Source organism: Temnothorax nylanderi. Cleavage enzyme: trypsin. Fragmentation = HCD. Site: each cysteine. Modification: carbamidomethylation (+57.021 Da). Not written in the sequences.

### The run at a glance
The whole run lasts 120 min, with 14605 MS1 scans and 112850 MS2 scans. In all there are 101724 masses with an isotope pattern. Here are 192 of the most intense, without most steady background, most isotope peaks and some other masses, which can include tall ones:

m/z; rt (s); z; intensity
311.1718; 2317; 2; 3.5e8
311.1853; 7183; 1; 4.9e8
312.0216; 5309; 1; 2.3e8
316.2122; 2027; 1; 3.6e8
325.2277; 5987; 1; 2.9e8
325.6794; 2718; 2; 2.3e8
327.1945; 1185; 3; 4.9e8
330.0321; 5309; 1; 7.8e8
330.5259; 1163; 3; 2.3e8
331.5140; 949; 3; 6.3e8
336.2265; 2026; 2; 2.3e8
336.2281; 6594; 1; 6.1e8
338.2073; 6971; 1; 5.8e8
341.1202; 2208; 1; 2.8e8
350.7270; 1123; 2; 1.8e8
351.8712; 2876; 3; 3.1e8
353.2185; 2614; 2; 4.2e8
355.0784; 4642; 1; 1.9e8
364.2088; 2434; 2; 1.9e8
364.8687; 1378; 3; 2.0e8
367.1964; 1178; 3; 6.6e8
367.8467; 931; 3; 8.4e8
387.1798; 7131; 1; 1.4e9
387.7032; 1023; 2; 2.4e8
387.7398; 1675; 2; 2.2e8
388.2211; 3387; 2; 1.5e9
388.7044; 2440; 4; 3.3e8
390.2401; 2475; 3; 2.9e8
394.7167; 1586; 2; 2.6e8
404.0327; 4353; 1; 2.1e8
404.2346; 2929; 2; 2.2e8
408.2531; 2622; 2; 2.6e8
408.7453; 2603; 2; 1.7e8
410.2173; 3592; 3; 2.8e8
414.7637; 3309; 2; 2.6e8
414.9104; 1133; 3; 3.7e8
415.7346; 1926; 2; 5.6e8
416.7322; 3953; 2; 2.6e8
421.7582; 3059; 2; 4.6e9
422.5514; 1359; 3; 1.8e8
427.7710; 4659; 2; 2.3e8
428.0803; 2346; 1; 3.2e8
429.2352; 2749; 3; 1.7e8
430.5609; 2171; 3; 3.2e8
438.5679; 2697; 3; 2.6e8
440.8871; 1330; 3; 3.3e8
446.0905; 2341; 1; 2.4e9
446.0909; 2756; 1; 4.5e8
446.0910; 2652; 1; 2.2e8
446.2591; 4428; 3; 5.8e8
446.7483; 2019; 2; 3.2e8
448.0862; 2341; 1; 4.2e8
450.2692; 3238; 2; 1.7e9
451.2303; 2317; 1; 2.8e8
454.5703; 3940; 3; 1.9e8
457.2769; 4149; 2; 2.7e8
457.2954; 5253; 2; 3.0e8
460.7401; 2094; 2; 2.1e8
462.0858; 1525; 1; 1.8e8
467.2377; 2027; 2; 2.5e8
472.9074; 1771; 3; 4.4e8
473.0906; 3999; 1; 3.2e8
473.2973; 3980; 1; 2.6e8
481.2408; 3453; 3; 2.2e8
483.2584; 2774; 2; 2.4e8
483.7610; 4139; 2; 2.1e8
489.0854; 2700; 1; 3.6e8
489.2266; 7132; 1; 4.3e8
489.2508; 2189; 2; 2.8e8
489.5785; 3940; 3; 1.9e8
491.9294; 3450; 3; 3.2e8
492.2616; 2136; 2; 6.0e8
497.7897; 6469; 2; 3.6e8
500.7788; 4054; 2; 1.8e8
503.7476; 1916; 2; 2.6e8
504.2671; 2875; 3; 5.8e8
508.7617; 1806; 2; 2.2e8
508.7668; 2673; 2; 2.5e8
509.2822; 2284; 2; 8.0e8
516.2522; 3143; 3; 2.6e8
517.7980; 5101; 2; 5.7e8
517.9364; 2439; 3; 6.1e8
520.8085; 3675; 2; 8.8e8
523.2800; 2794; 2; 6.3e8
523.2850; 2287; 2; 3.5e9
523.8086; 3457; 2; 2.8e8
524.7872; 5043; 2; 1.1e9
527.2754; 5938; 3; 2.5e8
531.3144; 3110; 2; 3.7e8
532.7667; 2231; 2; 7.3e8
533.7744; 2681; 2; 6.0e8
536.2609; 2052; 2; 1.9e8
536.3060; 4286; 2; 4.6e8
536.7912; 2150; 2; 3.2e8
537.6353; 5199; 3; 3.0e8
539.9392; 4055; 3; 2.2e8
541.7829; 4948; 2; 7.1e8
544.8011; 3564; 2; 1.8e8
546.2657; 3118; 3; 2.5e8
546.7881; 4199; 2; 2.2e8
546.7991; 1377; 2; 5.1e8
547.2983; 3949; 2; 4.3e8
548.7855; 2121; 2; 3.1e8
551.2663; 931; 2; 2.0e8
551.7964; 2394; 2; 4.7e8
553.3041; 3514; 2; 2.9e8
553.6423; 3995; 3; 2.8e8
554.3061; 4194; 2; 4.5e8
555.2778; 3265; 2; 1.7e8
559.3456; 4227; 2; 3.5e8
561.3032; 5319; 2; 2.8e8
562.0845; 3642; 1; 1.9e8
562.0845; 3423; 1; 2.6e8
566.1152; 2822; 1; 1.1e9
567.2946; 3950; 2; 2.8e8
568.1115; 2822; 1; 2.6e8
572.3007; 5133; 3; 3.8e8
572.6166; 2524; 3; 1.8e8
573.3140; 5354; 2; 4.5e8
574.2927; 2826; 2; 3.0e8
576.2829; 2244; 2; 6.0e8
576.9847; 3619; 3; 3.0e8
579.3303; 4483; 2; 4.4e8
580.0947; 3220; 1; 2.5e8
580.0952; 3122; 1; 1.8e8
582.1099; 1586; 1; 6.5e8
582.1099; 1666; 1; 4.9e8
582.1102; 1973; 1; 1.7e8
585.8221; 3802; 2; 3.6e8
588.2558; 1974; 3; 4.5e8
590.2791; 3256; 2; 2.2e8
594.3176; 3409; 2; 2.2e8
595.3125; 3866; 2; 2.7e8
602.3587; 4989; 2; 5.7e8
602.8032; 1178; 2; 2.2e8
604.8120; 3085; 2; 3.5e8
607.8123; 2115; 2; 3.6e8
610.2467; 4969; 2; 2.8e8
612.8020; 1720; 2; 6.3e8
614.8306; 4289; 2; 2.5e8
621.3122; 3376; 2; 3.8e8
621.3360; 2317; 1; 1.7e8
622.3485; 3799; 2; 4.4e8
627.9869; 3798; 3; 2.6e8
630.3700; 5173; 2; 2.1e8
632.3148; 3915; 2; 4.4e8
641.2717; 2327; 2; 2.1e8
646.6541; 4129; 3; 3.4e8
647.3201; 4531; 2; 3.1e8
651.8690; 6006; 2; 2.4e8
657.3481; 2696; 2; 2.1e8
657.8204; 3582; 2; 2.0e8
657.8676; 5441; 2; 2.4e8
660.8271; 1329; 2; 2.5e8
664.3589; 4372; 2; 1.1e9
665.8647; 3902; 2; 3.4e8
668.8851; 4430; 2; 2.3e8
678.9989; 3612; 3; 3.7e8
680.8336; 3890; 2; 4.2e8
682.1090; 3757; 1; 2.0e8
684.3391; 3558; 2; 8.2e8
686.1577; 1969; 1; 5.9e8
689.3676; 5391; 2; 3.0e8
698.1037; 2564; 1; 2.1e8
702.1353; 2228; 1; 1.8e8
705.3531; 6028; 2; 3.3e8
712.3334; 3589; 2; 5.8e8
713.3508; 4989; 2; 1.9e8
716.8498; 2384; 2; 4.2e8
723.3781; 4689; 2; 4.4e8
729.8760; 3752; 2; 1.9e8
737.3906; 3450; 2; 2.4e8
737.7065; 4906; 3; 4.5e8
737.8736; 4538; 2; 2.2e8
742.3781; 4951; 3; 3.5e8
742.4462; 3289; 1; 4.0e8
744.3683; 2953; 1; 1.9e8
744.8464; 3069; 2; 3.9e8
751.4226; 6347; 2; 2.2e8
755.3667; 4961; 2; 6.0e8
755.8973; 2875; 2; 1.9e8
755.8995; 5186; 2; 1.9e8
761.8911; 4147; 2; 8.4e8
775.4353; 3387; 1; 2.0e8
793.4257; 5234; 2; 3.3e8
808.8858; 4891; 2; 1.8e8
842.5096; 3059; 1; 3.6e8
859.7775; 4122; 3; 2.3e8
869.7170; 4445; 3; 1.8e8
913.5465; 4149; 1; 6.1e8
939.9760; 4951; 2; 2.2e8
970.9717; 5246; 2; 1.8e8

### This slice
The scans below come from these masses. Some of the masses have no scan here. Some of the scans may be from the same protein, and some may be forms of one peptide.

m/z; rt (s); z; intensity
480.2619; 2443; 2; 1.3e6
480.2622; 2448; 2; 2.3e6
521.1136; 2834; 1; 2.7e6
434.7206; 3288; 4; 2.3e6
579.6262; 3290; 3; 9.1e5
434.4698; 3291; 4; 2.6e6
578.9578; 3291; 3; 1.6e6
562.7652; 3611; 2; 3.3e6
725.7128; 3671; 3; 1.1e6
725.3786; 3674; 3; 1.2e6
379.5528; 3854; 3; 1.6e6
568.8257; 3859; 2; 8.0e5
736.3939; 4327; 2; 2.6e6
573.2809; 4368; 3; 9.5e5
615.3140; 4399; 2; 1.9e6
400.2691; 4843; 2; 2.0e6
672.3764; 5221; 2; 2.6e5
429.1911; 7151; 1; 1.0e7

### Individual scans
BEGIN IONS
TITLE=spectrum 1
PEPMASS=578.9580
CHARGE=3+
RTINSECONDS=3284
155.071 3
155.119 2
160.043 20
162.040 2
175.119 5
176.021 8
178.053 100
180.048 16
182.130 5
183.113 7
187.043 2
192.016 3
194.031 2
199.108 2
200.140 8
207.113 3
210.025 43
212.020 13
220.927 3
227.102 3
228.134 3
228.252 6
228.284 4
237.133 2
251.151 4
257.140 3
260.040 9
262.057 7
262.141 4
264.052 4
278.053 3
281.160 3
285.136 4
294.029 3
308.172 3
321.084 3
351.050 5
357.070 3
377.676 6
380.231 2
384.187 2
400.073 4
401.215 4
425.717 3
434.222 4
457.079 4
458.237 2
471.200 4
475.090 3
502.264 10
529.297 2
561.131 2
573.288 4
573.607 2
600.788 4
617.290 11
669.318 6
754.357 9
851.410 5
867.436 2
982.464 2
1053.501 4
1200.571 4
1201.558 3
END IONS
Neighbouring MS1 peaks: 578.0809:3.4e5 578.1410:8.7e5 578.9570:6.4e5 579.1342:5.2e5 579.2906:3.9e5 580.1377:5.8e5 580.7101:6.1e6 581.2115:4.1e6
ID: QVAVHFADLHDTPER
Posterior probability: 99%
From: Acetyl-CoA carboxylase-like isoform X1 (LOC112461509, A0A6J1QPR7, Temnothorax curvispinosus)
Fragment ions: 175.119 -> y1 | 200.140 -> a2 | 228.134 -> b2 | 281.160 -> b3-H2O | 308.172 -> int(AVH) | 377.676 -> y6^2 | 380.231 -> b4-H2O | 384.187 -> y3-NH3 | 401.215 -> y3 | 425.717 -> b8-H2O^2 | 434.222 -> y7^2 | 471.200 -> int(HFAD) | 502.264 -> y4 | 573.288 -> precursor-NH3^3 | 600.788 -> y10^2 | 617.290 -> y5 | 669.318 -> y11^2 | 754.357 -> y6 | 851.410 -> b8-NH3 | 867.436 -> y7 | 982.464 -> y8 | 1053.501 -> y9 | 1200.571 -> y10

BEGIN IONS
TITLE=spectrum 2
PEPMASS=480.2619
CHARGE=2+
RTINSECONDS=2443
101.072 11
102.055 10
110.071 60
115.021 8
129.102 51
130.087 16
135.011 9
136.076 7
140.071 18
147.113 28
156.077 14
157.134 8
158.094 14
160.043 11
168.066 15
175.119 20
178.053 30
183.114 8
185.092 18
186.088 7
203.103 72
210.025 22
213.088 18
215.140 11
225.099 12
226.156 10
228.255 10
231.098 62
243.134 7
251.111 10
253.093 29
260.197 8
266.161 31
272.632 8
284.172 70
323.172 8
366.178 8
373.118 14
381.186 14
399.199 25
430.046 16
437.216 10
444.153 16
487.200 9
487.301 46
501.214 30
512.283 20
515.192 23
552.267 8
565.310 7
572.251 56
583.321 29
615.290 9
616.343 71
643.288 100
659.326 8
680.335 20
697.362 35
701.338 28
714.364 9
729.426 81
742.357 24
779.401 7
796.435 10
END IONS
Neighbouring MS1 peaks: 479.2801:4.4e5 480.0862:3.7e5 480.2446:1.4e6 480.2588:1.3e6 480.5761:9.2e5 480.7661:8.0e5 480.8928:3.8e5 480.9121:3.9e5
ID: TEIEAQIR
Posterior probability: 99%
From: Acetyl-CoA carboxylase-like isoform X1 (LOC112461509, A0A6J1QPR7, Temnothorax curvispinosus)
Fragment ions: 101.072 -> Q immonium | 102.055 -> E immonium | 158.094 -> y1-NH3 | 175.119 -> y1 | 203.103 -> a2 | 213.088 -> b2-H2O | 231.098 -> b2 | 487.301 -> y4 | 616.343 -> y5 | 729.426 -> y6

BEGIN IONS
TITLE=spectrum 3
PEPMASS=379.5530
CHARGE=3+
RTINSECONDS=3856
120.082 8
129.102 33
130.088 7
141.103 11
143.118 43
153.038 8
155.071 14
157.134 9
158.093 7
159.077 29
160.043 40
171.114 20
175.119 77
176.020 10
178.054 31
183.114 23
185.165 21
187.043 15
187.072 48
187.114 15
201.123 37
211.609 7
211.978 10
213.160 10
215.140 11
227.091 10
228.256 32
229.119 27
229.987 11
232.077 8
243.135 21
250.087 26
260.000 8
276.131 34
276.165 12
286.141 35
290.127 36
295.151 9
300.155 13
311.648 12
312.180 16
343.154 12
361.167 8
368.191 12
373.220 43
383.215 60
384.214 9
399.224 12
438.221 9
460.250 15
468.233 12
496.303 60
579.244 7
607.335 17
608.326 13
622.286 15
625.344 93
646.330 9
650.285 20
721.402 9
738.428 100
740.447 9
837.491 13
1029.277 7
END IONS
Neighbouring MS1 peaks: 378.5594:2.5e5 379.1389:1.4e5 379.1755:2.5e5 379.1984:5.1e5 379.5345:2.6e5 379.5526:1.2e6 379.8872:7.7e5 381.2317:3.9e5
ID: LDAVLEIAHR
Posterior probability: 99%
From: Acetyl-CoA carboxylase-like isoform X1 (LOC112461509, A0A6J1QPR7, Temnothorax curvispinosus)
Fragment ions: 158.093 -> y1-NH3 | 175.119 -> y1 | 201.123 -> a2 | 229.119 -> b2 | 286.141 -> int(DAV) | 295.151 -> y2-NH3 | 300.155 -> b3 | 312.180 -> y2 | 383.215 -> y3 | 399.224 -> b4 | 496.303 -> y4 | 607.335 -> y5-H2O | 625.344 -> y5 | 721.402 -> y6-NH3 | 738.428 -> y6 | 837.491 -> y7

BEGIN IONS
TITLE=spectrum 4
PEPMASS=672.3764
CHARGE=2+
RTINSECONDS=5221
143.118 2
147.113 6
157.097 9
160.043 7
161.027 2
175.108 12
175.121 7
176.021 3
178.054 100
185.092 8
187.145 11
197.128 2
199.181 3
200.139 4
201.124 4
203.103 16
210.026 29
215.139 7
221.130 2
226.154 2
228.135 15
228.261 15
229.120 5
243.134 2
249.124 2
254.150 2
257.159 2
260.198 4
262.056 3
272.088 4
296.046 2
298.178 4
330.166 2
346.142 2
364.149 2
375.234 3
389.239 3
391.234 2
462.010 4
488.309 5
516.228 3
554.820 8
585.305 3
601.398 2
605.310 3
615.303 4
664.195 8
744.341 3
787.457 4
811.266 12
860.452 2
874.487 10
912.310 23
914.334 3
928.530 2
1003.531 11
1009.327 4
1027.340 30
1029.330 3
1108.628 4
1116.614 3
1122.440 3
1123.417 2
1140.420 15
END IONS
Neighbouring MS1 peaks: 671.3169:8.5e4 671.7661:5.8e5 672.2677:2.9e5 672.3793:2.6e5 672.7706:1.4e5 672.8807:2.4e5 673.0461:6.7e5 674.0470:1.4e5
ID: GGILESDAIVEIK
Posterior probability: 90%
From: Acetyl-CoA carboxylase-like isoform X1 (LOC112461509, A0A6J1QPR7, Temnothorax curvispinosus)
Fragment ions: 147.113 -> y1 | 200.139 -> a3 | 228.135 -> b3 | 260.198 -> y2 | 389.239 -> y3 | 488.309 -> y4 | 601.398 -> y5 | 787.457 -> y7 | 874.487 -> y8 | 1003.531 -> y9 | 1116.614 -> y10

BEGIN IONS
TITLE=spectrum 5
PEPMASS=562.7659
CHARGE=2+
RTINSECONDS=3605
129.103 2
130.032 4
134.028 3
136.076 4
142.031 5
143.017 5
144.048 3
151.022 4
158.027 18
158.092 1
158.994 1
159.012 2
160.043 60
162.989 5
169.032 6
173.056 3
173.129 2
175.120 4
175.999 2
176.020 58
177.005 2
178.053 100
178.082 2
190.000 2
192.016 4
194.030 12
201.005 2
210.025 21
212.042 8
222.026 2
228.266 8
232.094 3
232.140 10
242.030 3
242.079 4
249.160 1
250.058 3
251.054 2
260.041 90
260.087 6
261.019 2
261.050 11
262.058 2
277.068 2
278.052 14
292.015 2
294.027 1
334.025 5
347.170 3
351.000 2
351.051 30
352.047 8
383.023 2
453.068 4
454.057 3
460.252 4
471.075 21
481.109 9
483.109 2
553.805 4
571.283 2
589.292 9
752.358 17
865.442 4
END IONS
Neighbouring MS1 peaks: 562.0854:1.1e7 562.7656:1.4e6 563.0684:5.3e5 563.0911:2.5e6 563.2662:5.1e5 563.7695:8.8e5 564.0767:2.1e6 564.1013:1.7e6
ID: DGSLYELDGR
Posterior probability: 90%
From: Ubiquitin carboxyl-terminal hydrolase (LOC112455187, A0A6J1PU14, Temnothorax curvispinosus)
Fragment ions: 136.076 -> Y immonium | 158.092 -> y1-NH3 | 173.056 -> b2 | 175.120 -> y1 | 232.094 -> a3 | 232.140 -> y2 | 242.079 -> b3-H2O | 260.087 -> b3 | 347.170 -> y3 | 460.252 -> y4 | 571.283 -> y5-H2O | 589.292 -> y5 | 752.358 -> y6 | 865.442 -> y7

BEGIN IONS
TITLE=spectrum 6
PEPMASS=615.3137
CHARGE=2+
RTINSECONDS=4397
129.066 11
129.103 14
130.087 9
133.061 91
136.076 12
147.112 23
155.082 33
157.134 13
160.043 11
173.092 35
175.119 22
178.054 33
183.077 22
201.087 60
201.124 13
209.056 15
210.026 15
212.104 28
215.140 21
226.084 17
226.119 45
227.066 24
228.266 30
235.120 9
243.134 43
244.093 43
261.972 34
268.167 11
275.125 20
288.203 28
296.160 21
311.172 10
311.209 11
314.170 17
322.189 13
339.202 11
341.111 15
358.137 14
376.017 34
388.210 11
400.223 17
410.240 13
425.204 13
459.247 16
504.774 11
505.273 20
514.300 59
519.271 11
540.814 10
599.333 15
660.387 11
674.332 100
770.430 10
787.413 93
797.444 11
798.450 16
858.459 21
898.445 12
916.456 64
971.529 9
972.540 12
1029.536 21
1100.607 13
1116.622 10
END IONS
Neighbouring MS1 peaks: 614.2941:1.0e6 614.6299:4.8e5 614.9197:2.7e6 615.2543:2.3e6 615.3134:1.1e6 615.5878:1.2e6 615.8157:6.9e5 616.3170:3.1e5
ID: EALEICPEIR
Posterior probability: 99%
From: Acetyl-CoA carboxylase-like isoform X1 (LOC112461509, A0A6J1QPR7, Temnothorax curvispinosus)
Fragment ions: 173.092 -> a2 | 175.119 -> y1 | 183.077 -> b2-H2O | 201.087 -> b2 | 288.203 -> y2 | 296.160 -> b3-H2O | 314.170 -> b3 | 400.223 -> y3-NH3 | 425.204 -> b4-H2O | 514.300 -> y4 | 674.332 -> y5 | 787.413 -> y6 | 898.445 -> y7-H2O | 916.456 -> y7 | 1029.536 -> y8

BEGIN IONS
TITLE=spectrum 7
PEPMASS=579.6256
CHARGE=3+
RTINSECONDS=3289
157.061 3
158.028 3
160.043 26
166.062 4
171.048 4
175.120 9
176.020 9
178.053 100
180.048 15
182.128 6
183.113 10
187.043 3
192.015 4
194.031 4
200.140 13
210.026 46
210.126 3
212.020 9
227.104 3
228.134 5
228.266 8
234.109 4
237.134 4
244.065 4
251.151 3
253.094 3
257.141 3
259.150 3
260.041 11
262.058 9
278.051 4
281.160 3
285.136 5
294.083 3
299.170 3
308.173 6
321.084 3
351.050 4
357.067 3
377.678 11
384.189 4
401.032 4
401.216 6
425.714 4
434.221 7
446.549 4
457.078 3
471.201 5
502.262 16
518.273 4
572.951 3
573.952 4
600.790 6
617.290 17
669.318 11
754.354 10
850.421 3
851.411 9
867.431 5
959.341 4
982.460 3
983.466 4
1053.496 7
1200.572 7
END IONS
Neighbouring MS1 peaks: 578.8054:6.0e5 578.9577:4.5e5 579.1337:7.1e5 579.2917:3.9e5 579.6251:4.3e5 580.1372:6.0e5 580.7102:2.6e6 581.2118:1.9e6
ID: QVAVHFADLHDTPER with an M+2 precursor
Posterior probability: 99%
From: Acetyl-CoA carboxylase-like isoform X1 (LOC112461509, A0A6J1QPR7, Temnothorax curvispinosus)
Fragment ions: 175.120 -> y1 | 200.140 -> a2 | 210.126 -> b2-H2O | 228.134 -> b2 | 259.150 -> b5-H2O^2 | 281.160 -> b3-H2O | 299.170 -> b3 | 308.173 -> int(AVH) | 377.678 -> y6^2 | 384.189 -> y3-NH3 | 401.216 -> y3 | 425.714 -> b8-H2O^2 | 434.221 -> y7^2 | 471.201 -> int(HFAD) | 502.262 -> y4 | 518.273 -> b5-NH3 | 572.951 -> precursor-H2O^3 | 600.790 -> y10^2 | 617.290 -> y5 | 669.318 -> y11^2 | 754.354 -> y6 | 850.421 -> b8-H2O | 851.411 -> b8-NH3 | 867.431 -> y7 | 982.460 -> y8 | 983.466 -> y8+i | 1053.496 -> y9 | 1200.572 -> y10

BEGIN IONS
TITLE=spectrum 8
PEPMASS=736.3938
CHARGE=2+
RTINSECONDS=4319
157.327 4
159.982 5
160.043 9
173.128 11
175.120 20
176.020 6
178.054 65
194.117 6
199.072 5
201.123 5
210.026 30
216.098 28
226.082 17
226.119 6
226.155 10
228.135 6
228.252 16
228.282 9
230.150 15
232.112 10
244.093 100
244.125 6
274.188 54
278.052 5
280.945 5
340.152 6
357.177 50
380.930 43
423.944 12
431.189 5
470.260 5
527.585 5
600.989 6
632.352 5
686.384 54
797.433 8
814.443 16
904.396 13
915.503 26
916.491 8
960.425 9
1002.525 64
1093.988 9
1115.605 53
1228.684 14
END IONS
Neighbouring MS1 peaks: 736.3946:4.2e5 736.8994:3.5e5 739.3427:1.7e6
ID: NEILSTQPSLDVR
Posterior probability: 99%
From: Acetyl-CoA carboxylase-like isoform X1 (LOC112461509, A0A6J1QPR7, Temnothorax curvispinosus)
Fragment ions: 173.128 -> int(LS-CO) | 175.120 -> y1 | 201.123 -> int(LS) | 216.098 -> a2 | 226.082 -> b2-H2O | 226.119 -> int(QP) | 244.093 -> b2 | 274.188 -> y2 | 340.152 -> b3-NH3 | 357.177 -> b3 | 470.260 -> b4 | 686.384 -> y6 | 814.443 -> y7 | 1002.525 -> y9 | 1115.605 -> y10 | 1228.684 -> y11

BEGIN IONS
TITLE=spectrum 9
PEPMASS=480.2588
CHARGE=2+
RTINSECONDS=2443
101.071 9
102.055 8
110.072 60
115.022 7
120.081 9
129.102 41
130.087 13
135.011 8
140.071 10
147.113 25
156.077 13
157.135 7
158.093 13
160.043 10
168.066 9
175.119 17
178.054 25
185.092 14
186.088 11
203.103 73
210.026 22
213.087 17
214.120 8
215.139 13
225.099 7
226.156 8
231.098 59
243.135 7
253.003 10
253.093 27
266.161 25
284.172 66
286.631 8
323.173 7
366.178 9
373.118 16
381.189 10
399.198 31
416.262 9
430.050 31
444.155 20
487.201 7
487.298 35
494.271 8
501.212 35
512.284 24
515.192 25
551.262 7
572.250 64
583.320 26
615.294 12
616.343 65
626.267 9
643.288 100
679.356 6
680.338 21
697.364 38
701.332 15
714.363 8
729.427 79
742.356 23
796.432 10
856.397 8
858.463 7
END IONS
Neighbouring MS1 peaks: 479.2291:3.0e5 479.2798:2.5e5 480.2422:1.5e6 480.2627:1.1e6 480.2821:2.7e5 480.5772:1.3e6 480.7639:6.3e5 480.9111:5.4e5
Same precursor as scan 2 and at about the same time. Shared peaks include that scan's b2, y1, y4, y5 and y6.
ID: TEIEAQIR
Posterior probability: 90%
From: Acetyl-CoA carboxylase-like isoform X1 (LOC112461509, A0A6J1QPR7, Temnothorax curvispinosus)
Fragment ions: 101.071 -> Q immonium | 102.055 -> E immonium | 158.093 -> y1-NH3 | 175.119 -> y1 | 203.103 -> a2 | 213.087 -> b2-H2O | 231.098 -> b2 | 416.262 -> y3 | 487.298 -> y4 | 616.343 -> y5 | 729.427 -> y6 | 858.463 -> y7

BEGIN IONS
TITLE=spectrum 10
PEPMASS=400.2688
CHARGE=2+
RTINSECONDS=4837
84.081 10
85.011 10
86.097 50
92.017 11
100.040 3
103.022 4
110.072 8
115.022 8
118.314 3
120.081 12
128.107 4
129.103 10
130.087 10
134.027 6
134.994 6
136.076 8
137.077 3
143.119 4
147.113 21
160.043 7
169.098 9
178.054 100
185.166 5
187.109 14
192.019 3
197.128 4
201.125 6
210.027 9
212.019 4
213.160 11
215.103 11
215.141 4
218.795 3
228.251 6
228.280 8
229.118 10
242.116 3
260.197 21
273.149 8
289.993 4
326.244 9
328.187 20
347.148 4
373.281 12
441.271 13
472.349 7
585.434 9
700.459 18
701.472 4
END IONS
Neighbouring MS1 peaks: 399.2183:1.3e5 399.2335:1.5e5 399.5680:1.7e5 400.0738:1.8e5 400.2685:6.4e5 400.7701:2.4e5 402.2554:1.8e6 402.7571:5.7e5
ID: VDLVILK
Posterior probability: 95%
From: Acetyl-CoA carboxylase-like isoform X1 (LOC112461509, A0A6J1QPR7, Temnothorax curvispinosus)
Fragment ions: 84.081 -> K-NH3 immonium | 86.097 -> L/I immonium | 129.103 -> y1-H2O | 130.087 -> y1-NH3 | 147.113 -> y1 | 187.109 -> a2 | 215.103 -> b2 | 260.197 -> y2 | 326.244 -> int(LVI) | 328.187 -> b3 | 373.281 -> y3 | 441.271 -> int(DLVI) | 472.349 -> y4 | 585.434 -> y5 | 700.459 -> y6

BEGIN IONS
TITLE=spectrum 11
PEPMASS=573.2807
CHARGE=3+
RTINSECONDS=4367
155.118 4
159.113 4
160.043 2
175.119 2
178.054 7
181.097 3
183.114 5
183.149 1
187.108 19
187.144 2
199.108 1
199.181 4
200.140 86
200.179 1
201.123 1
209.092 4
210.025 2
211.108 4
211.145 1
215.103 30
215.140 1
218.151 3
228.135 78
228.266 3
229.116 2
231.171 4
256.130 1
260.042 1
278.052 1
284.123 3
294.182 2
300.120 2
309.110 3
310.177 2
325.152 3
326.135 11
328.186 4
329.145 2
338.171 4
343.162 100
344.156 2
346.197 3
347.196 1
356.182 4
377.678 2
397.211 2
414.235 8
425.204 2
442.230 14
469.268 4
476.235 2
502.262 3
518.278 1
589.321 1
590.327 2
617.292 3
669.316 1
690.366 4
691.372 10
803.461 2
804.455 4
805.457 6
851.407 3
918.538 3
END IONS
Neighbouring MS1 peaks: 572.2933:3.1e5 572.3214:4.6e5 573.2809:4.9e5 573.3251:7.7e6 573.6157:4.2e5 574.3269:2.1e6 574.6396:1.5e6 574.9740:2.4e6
Compared with scan 1, the neutral mass is about 17.03 Da lighter. The peaks in common include that scan's y1, y4, y5, y6^2 and y11^2. Shifted by that mass: scan 1's b2 to 211.108.
ID: (-17.03)-QVAVHFADLHDTPER
Posterior probability: 90%
From: Acetyl-CoA carboxylase-like isoform X1 (LOC112461509, A0A6J1QPR7, Temnothorax curvispinosus)
Fragment ions: 175.119 -> y1 | 183.114 -> a2 | 211.108 -> b2 | 377.678 -> y6^2 | 502.262 -> y4 | 518.278 -> b5 | 617.292 -> y5 | 669.316 -> y11^2 | 851.407 -> b8

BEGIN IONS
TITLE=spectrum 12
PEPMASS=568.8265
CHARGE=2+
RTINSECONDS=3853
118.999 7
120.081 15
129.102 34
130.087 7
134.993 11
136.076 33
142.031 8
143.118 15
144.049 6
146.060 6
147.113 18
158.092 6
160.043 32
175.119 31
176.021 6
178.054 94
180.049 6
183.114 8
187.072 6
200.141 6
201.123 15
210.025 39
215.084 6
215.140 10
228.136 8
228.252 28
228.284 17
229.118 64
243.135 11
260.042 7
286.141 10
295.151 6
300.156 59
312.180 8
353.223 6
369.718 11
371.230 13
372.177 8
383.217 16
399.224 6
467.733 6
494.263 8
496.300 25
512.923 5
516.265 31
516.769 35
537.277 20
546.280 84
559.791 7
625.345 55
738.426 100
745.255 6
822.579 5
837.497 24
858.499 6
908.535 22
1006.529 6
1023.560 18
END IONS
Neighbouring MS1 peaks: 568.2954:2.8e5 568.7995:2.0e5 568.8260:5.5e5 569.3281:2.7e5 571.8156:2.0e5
Same neutral mass as scan 3, in a different charge state and at about the same time. The peaks in common include that scan's b4, y1, y2, y3, y4, y5, y6 and y7.
ID: LDAVLEIAHR
Posterior probability: 99%
From: Acetyl-CoA carboxylase-like isoform X1 (LOC112461509, A0A6J1QPR7, Temnothorax curvispinosus)
Fragment ions: 158.092 -> y1-NH3 | 175.119 -> y1 | 187.072 -> int(DA) | 201.123 -> a2 | 215.140 -> int(LE-CO) | 229.118 -> b2 | 243.135 -> int(LE) | 286.141 -> int(DAV) | 295.151 -> y2-NH3 | 300.156 -> b3 | 312.180 -> y2 | 369.718 -> y6^2 | 371.230 -> a4 | 383.217 -> y3 | 399.224 -> b4 | 496.300 -> y4 | 625.345 -> y5 | 738.426 -> y6 | 837.497 -> y7 | 908.535 -> y8 | 1006.529 -> y9-NH3 | 1023.560 -> y9

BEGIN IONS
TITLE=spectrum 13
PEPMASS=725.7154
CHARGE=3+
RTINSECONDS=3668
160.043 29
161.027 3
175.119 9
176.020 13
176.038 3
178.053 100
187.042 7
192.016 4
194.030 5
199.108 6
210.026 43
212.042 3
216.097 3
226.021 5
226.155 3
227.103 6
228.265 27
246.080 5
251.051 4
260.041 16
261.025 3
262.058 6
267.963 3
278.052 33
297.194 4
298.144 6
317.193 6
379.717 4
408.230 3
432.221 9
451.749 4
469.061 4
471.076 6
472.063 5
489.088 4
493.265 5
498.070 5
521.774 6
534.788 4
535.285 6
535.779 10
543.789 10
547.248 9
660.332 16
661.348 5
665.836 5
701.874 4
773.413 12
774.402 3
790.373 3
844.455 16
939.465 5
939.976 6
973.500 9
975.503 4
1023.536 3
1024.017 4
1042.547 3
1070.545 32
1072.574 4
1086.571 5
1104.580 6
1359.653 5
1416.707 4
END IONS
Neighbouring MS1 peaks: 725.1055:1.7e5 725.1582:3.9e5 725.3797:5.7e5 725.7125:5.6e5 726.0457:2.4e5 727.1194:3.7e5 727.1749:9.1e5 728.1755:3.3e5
ID: KPAPINHGSTTPEALLDDAAR with an M+1 precursor
Posterior probability: 99%
From: Ubiquitin carboxyl-terminal hydrolase (LOC112455187, A0A6J1PU14, Temnothorax curvispinosus)
Fragment ions: 175.119 -> y1 | 226.155 -> b2 | 297.194 -> b3 | 317.193 -> y3 | 379.717 -> b7^2 | 408.230 -> b8^2 | 432.221 -> y4 | 451.749 -> b9^2 | 493.265 -> b10-H2O^2 | 535.779 -> y10^2 | 543.789 -> b11-H2O^2 | 547.248 -> y5 | 660.332 -> y6 | 665.836 -> b13^2 | 773.413 -> y7 | 844.455 -> y8 | 939.465 -> y18^2 | 973.500 -> y9 | 1023.536 -> y20^2 | 1070.545 -> y10 | 1086.571 -> b11-H2O | 1104.580 -> b11 | 1359.653 -> y13 | 1416.707 -> y14

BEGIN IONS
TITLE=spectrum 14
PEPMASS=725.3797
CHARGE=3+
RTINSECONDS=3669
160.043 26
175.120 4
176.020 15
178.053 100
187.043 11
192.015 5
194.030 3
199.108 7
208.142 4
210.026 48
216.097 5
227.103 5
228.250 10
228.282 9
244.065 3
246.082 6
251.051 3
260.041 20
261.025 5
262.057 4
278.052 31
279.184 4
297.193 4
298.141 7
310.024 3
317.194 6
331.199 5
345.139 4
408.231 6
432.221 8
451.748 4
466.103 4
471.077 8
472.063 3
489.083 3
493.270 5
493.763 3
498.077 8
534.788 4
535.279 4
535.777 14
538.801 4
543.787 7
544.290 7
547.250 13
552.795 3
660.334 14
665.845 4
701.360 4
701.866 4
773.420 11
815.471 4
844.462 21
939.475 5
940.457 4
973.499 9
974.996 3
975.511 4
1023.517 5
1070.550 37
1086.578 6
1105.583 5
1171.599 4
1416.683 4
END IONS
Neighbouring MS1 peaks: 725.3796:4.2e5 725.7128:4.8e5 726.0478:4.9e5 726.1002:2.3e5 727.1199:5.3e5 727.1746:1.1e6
ID: KPAPINHGSTTPEALLDDAAR
Posterior probability: 99%
From: Ubiquitin carboxyl-terminal hydrolase (LOC112455187, A0A6J1PU14, Temnothorax curvispinosus)
Fragment ions: 175.120 -> y1 | 208.142 -> b2-H2O | 279.184 -> b3-H2O | 297.193 -> b3 | 298.141 -> int(PEA) | 317.194 -> y3 | 408.231 -> b8^2 | 432.221 -> y4 | 451.748 -> b9^2 | 493.270 -> b10-H2O^2 | 493.763 -> b10-NH3^2 | 535.777 -> y10^2 | 543.787 -> b11-H2O^2 | 544.290 -> b11-H2O^2+i | 547.250 -> y5 | 552.795 -> b11^2 | 660.334 -> y6 | 665.845 -> b13^2 | 701.360 -> b14^2 | 701.866 -> b14^2+i | 773.420 -> y7 | 844.462 -> y8 | 939.475 -> y18^2 | 973.499 -> y9 | 974.996 -> y19^2 | 1023.517 -> y20^2 | 1070.550 -> y10 | 1086.578 -> b11-H2O | 1171.599 -> y11

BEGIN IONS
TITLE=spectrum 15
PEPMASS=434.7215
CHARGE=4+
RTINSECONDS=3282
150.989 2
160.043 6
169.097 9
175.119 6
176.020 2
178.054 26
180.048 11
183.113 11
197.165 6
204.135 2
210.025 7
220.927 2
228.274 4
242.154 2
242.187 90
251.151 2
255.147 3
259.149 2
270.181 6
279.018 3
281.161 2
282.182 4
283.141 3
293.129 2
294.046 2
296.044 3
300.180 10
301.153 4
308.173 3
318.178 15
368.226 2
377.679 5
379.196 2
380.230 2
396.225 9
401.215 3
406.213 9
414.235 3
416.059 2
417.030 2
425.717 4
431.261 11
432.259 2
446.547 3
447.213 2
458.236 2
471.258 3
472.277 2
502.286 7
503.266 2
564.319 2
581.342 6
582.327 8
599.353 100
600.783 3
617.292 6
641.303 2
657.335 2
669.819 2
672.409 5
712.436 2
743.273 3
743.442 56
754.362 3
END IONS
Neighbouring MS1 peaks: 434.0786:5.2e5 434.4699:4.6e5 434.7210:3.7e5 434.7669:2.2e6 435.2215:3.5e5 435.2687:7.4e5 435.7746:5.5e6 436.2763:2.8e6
ID: QVAVHFADLHDTPER with an M+1 precursor
Posterior probability: 60%
From: Acetyl-CoA carboxylase-like isoform X1 (LOC112461509, A0A6J1QPR7, Temnothorax curvispinosus), if the peptide is right
Fragment ions: 175.119 -> y1 | 259.149 -> b5-H2O^2 | 281.161 -> b3-H2O | 377.679 -> y6^2 | 380.230 -> b4-H2O | 401.215 -> y3 | 425.717 -> b8-H2O^2 | 446.547 -> y11^3 | 600.783 -> y10^2 | 617.292 -> y5

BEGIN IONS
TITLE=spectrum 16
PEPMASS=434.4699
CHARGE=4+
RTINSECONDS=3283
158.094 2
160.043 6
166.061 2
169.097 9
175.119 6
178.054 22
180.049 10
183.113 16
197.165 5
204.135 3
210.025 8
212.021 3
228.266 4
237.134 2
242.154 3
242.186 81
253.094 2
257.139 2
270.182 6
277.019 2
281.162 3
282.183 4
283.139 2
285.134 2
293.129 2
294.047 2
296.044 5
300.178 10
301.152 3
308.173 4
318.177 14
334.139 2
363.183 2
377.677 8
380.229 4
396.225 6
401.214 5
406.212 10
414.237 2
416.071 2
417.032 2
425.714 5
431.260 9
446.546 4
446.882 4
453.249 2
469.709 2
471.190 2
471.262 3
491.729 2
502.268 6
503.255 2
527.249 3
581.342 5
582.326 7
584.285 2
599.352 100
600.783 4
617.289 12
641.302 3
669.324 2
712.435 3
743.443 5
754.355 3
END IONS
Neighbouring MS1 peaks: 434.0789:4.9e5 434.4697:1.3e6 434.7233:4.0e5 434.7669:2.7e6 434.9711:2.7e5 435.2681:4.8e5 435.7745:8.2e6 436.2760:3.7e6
Same neutral mass as scan 1, at another charge and at about the same time. Shared peaks include that scan's y1, y3, y4, y5, y6, y6^2, y10^2 and y11^2.
ID: QVAVHFADLHDTPER
Posterior probability: 90%
From: Acetyl-CoA carboxylase-like isoform X1 (LOC112461509, A0A6J1QPR7, Temnothorax curvispinosus)
Fragment ions: 158.094 -> y1-NH3 | 175.119 -> y1 | 281.162 -> b3-H2O | 377.677 -> y6^2 | 380.229 -> b4-H2O | 401.214 -> y3 | 425.714 -> b8-H2O^2 | 446.546 -> y11^3 | 446.882 -> y11^3+i | 491.729 -> y8^2 | 502.268 -> y4 | 503.255 -> y13^3 | 527.249 -> y9^2 | 600.783 -> y10^2 | 617.289 -> y5 | 669.324 -> y11^2 | 754.355 -> y6

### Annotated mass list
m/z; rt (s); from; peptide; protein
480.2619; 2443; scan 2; TEIEAQIR; Acetyl-CoA carboxylase-like isoform X1 (A0A6J1QPR7)
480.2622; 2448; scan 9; TEIEAQIR; Acetyl-CoA carboxylase-like isoform X1 (A0A6J1QPR7)
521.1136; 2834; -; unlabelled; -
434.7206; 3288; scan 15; QVAVHFADLHDTPER with an M+1 precursor (uncertain); Acetyl-CoA carboxylase-like isoform X1 (A0A6J1QPR7), if the peptide is right
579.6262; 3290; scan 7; QVAVHFADLHDTPER with an M+2 precursor; Acetyl-CoA carboxylase-like isoform X1 (A0A6J1QPR7)
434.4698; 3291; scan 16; QVAVHFADLHDTPER; Acetyl-CoA carboxylase-like isoform X1 (A0A6J1QPR7)
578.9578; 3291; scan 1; QVAVHFADLHDTPER; Acetyl-CoA carboxylase-like isoform X1 (A0A6J1QPR7)
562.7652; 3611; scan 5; DGSLYELDGR; Ubiquitin carboxyl-terminal hydrolase (A0A6J1PU14)
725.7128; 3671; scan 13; KPAPINHGSTTPEALLDDAAR with an M+1 precursor; Ubiquitin carboxyl-terminal hydrolase (A0A6J1PU14)
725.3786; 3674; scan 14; KPAPINHGSTTPEALLDDAAR; Ubiquitin carboxyl-terminal hydrolase (A0A6J1PU14)
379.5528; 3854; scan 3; LDAVLEIAHR; Acetyl-CoA carboxylase-like isoform X1 (A0A6J1QPR7)
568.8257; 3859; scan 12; LDAVLEIAHR; Acetyl-CoA carboxylase-like isoform X1 (A0A6J1QPR7)
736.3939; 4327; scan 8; NEILSTQPSLDVR; Acetyl-CoA carboxylase-like isoform X1 (A0A6J1QPR7)
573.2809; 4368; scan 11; (-17.03)-QVAVHFADLHDTPER; Acetyl-CoA carboxylase-like isoform X1 (A0A6J1QPR7)
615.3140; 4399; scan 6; EALEICPEIR; Acetyl-CoA carboxylase-like isoform X1 (A0A6J1QPR7)
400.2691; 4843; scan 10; VDLVILK; Acetyl-CoA carboxylase-like isoform X1 (A0A6J1QPR7)
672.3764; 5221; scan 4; GGILESDAIVEIK; Acetyl-CoA carboxylase-like isoform X1 (A0A6J1QPR7)
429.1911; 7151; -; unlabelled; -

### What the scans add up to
- Scans 1, 2, 3, 4, 6, 7, 8, 9, 10, 11, 12 and 16: 7 peptides of Acetyl-CoA carboxylase-like isoform X1 (LOC112461509, A0A6J1QPR7, Temnothorax curvispinosus). These scans cover residues 2129-2141, 2154-2160, 2175-2182, 2194-2208, 2243-2255 and 2316-2335 of its 2366 residues. Scan 15 may belong here too.
- Scans 5, 13 and 14: 2 peptides of Ubiquitin carboxyl-terminal hydrolase (LOC112455187, A0A6J1PU14, Temnothorax curvispinosus). These scans cover residues 171-201 of its 225 residues.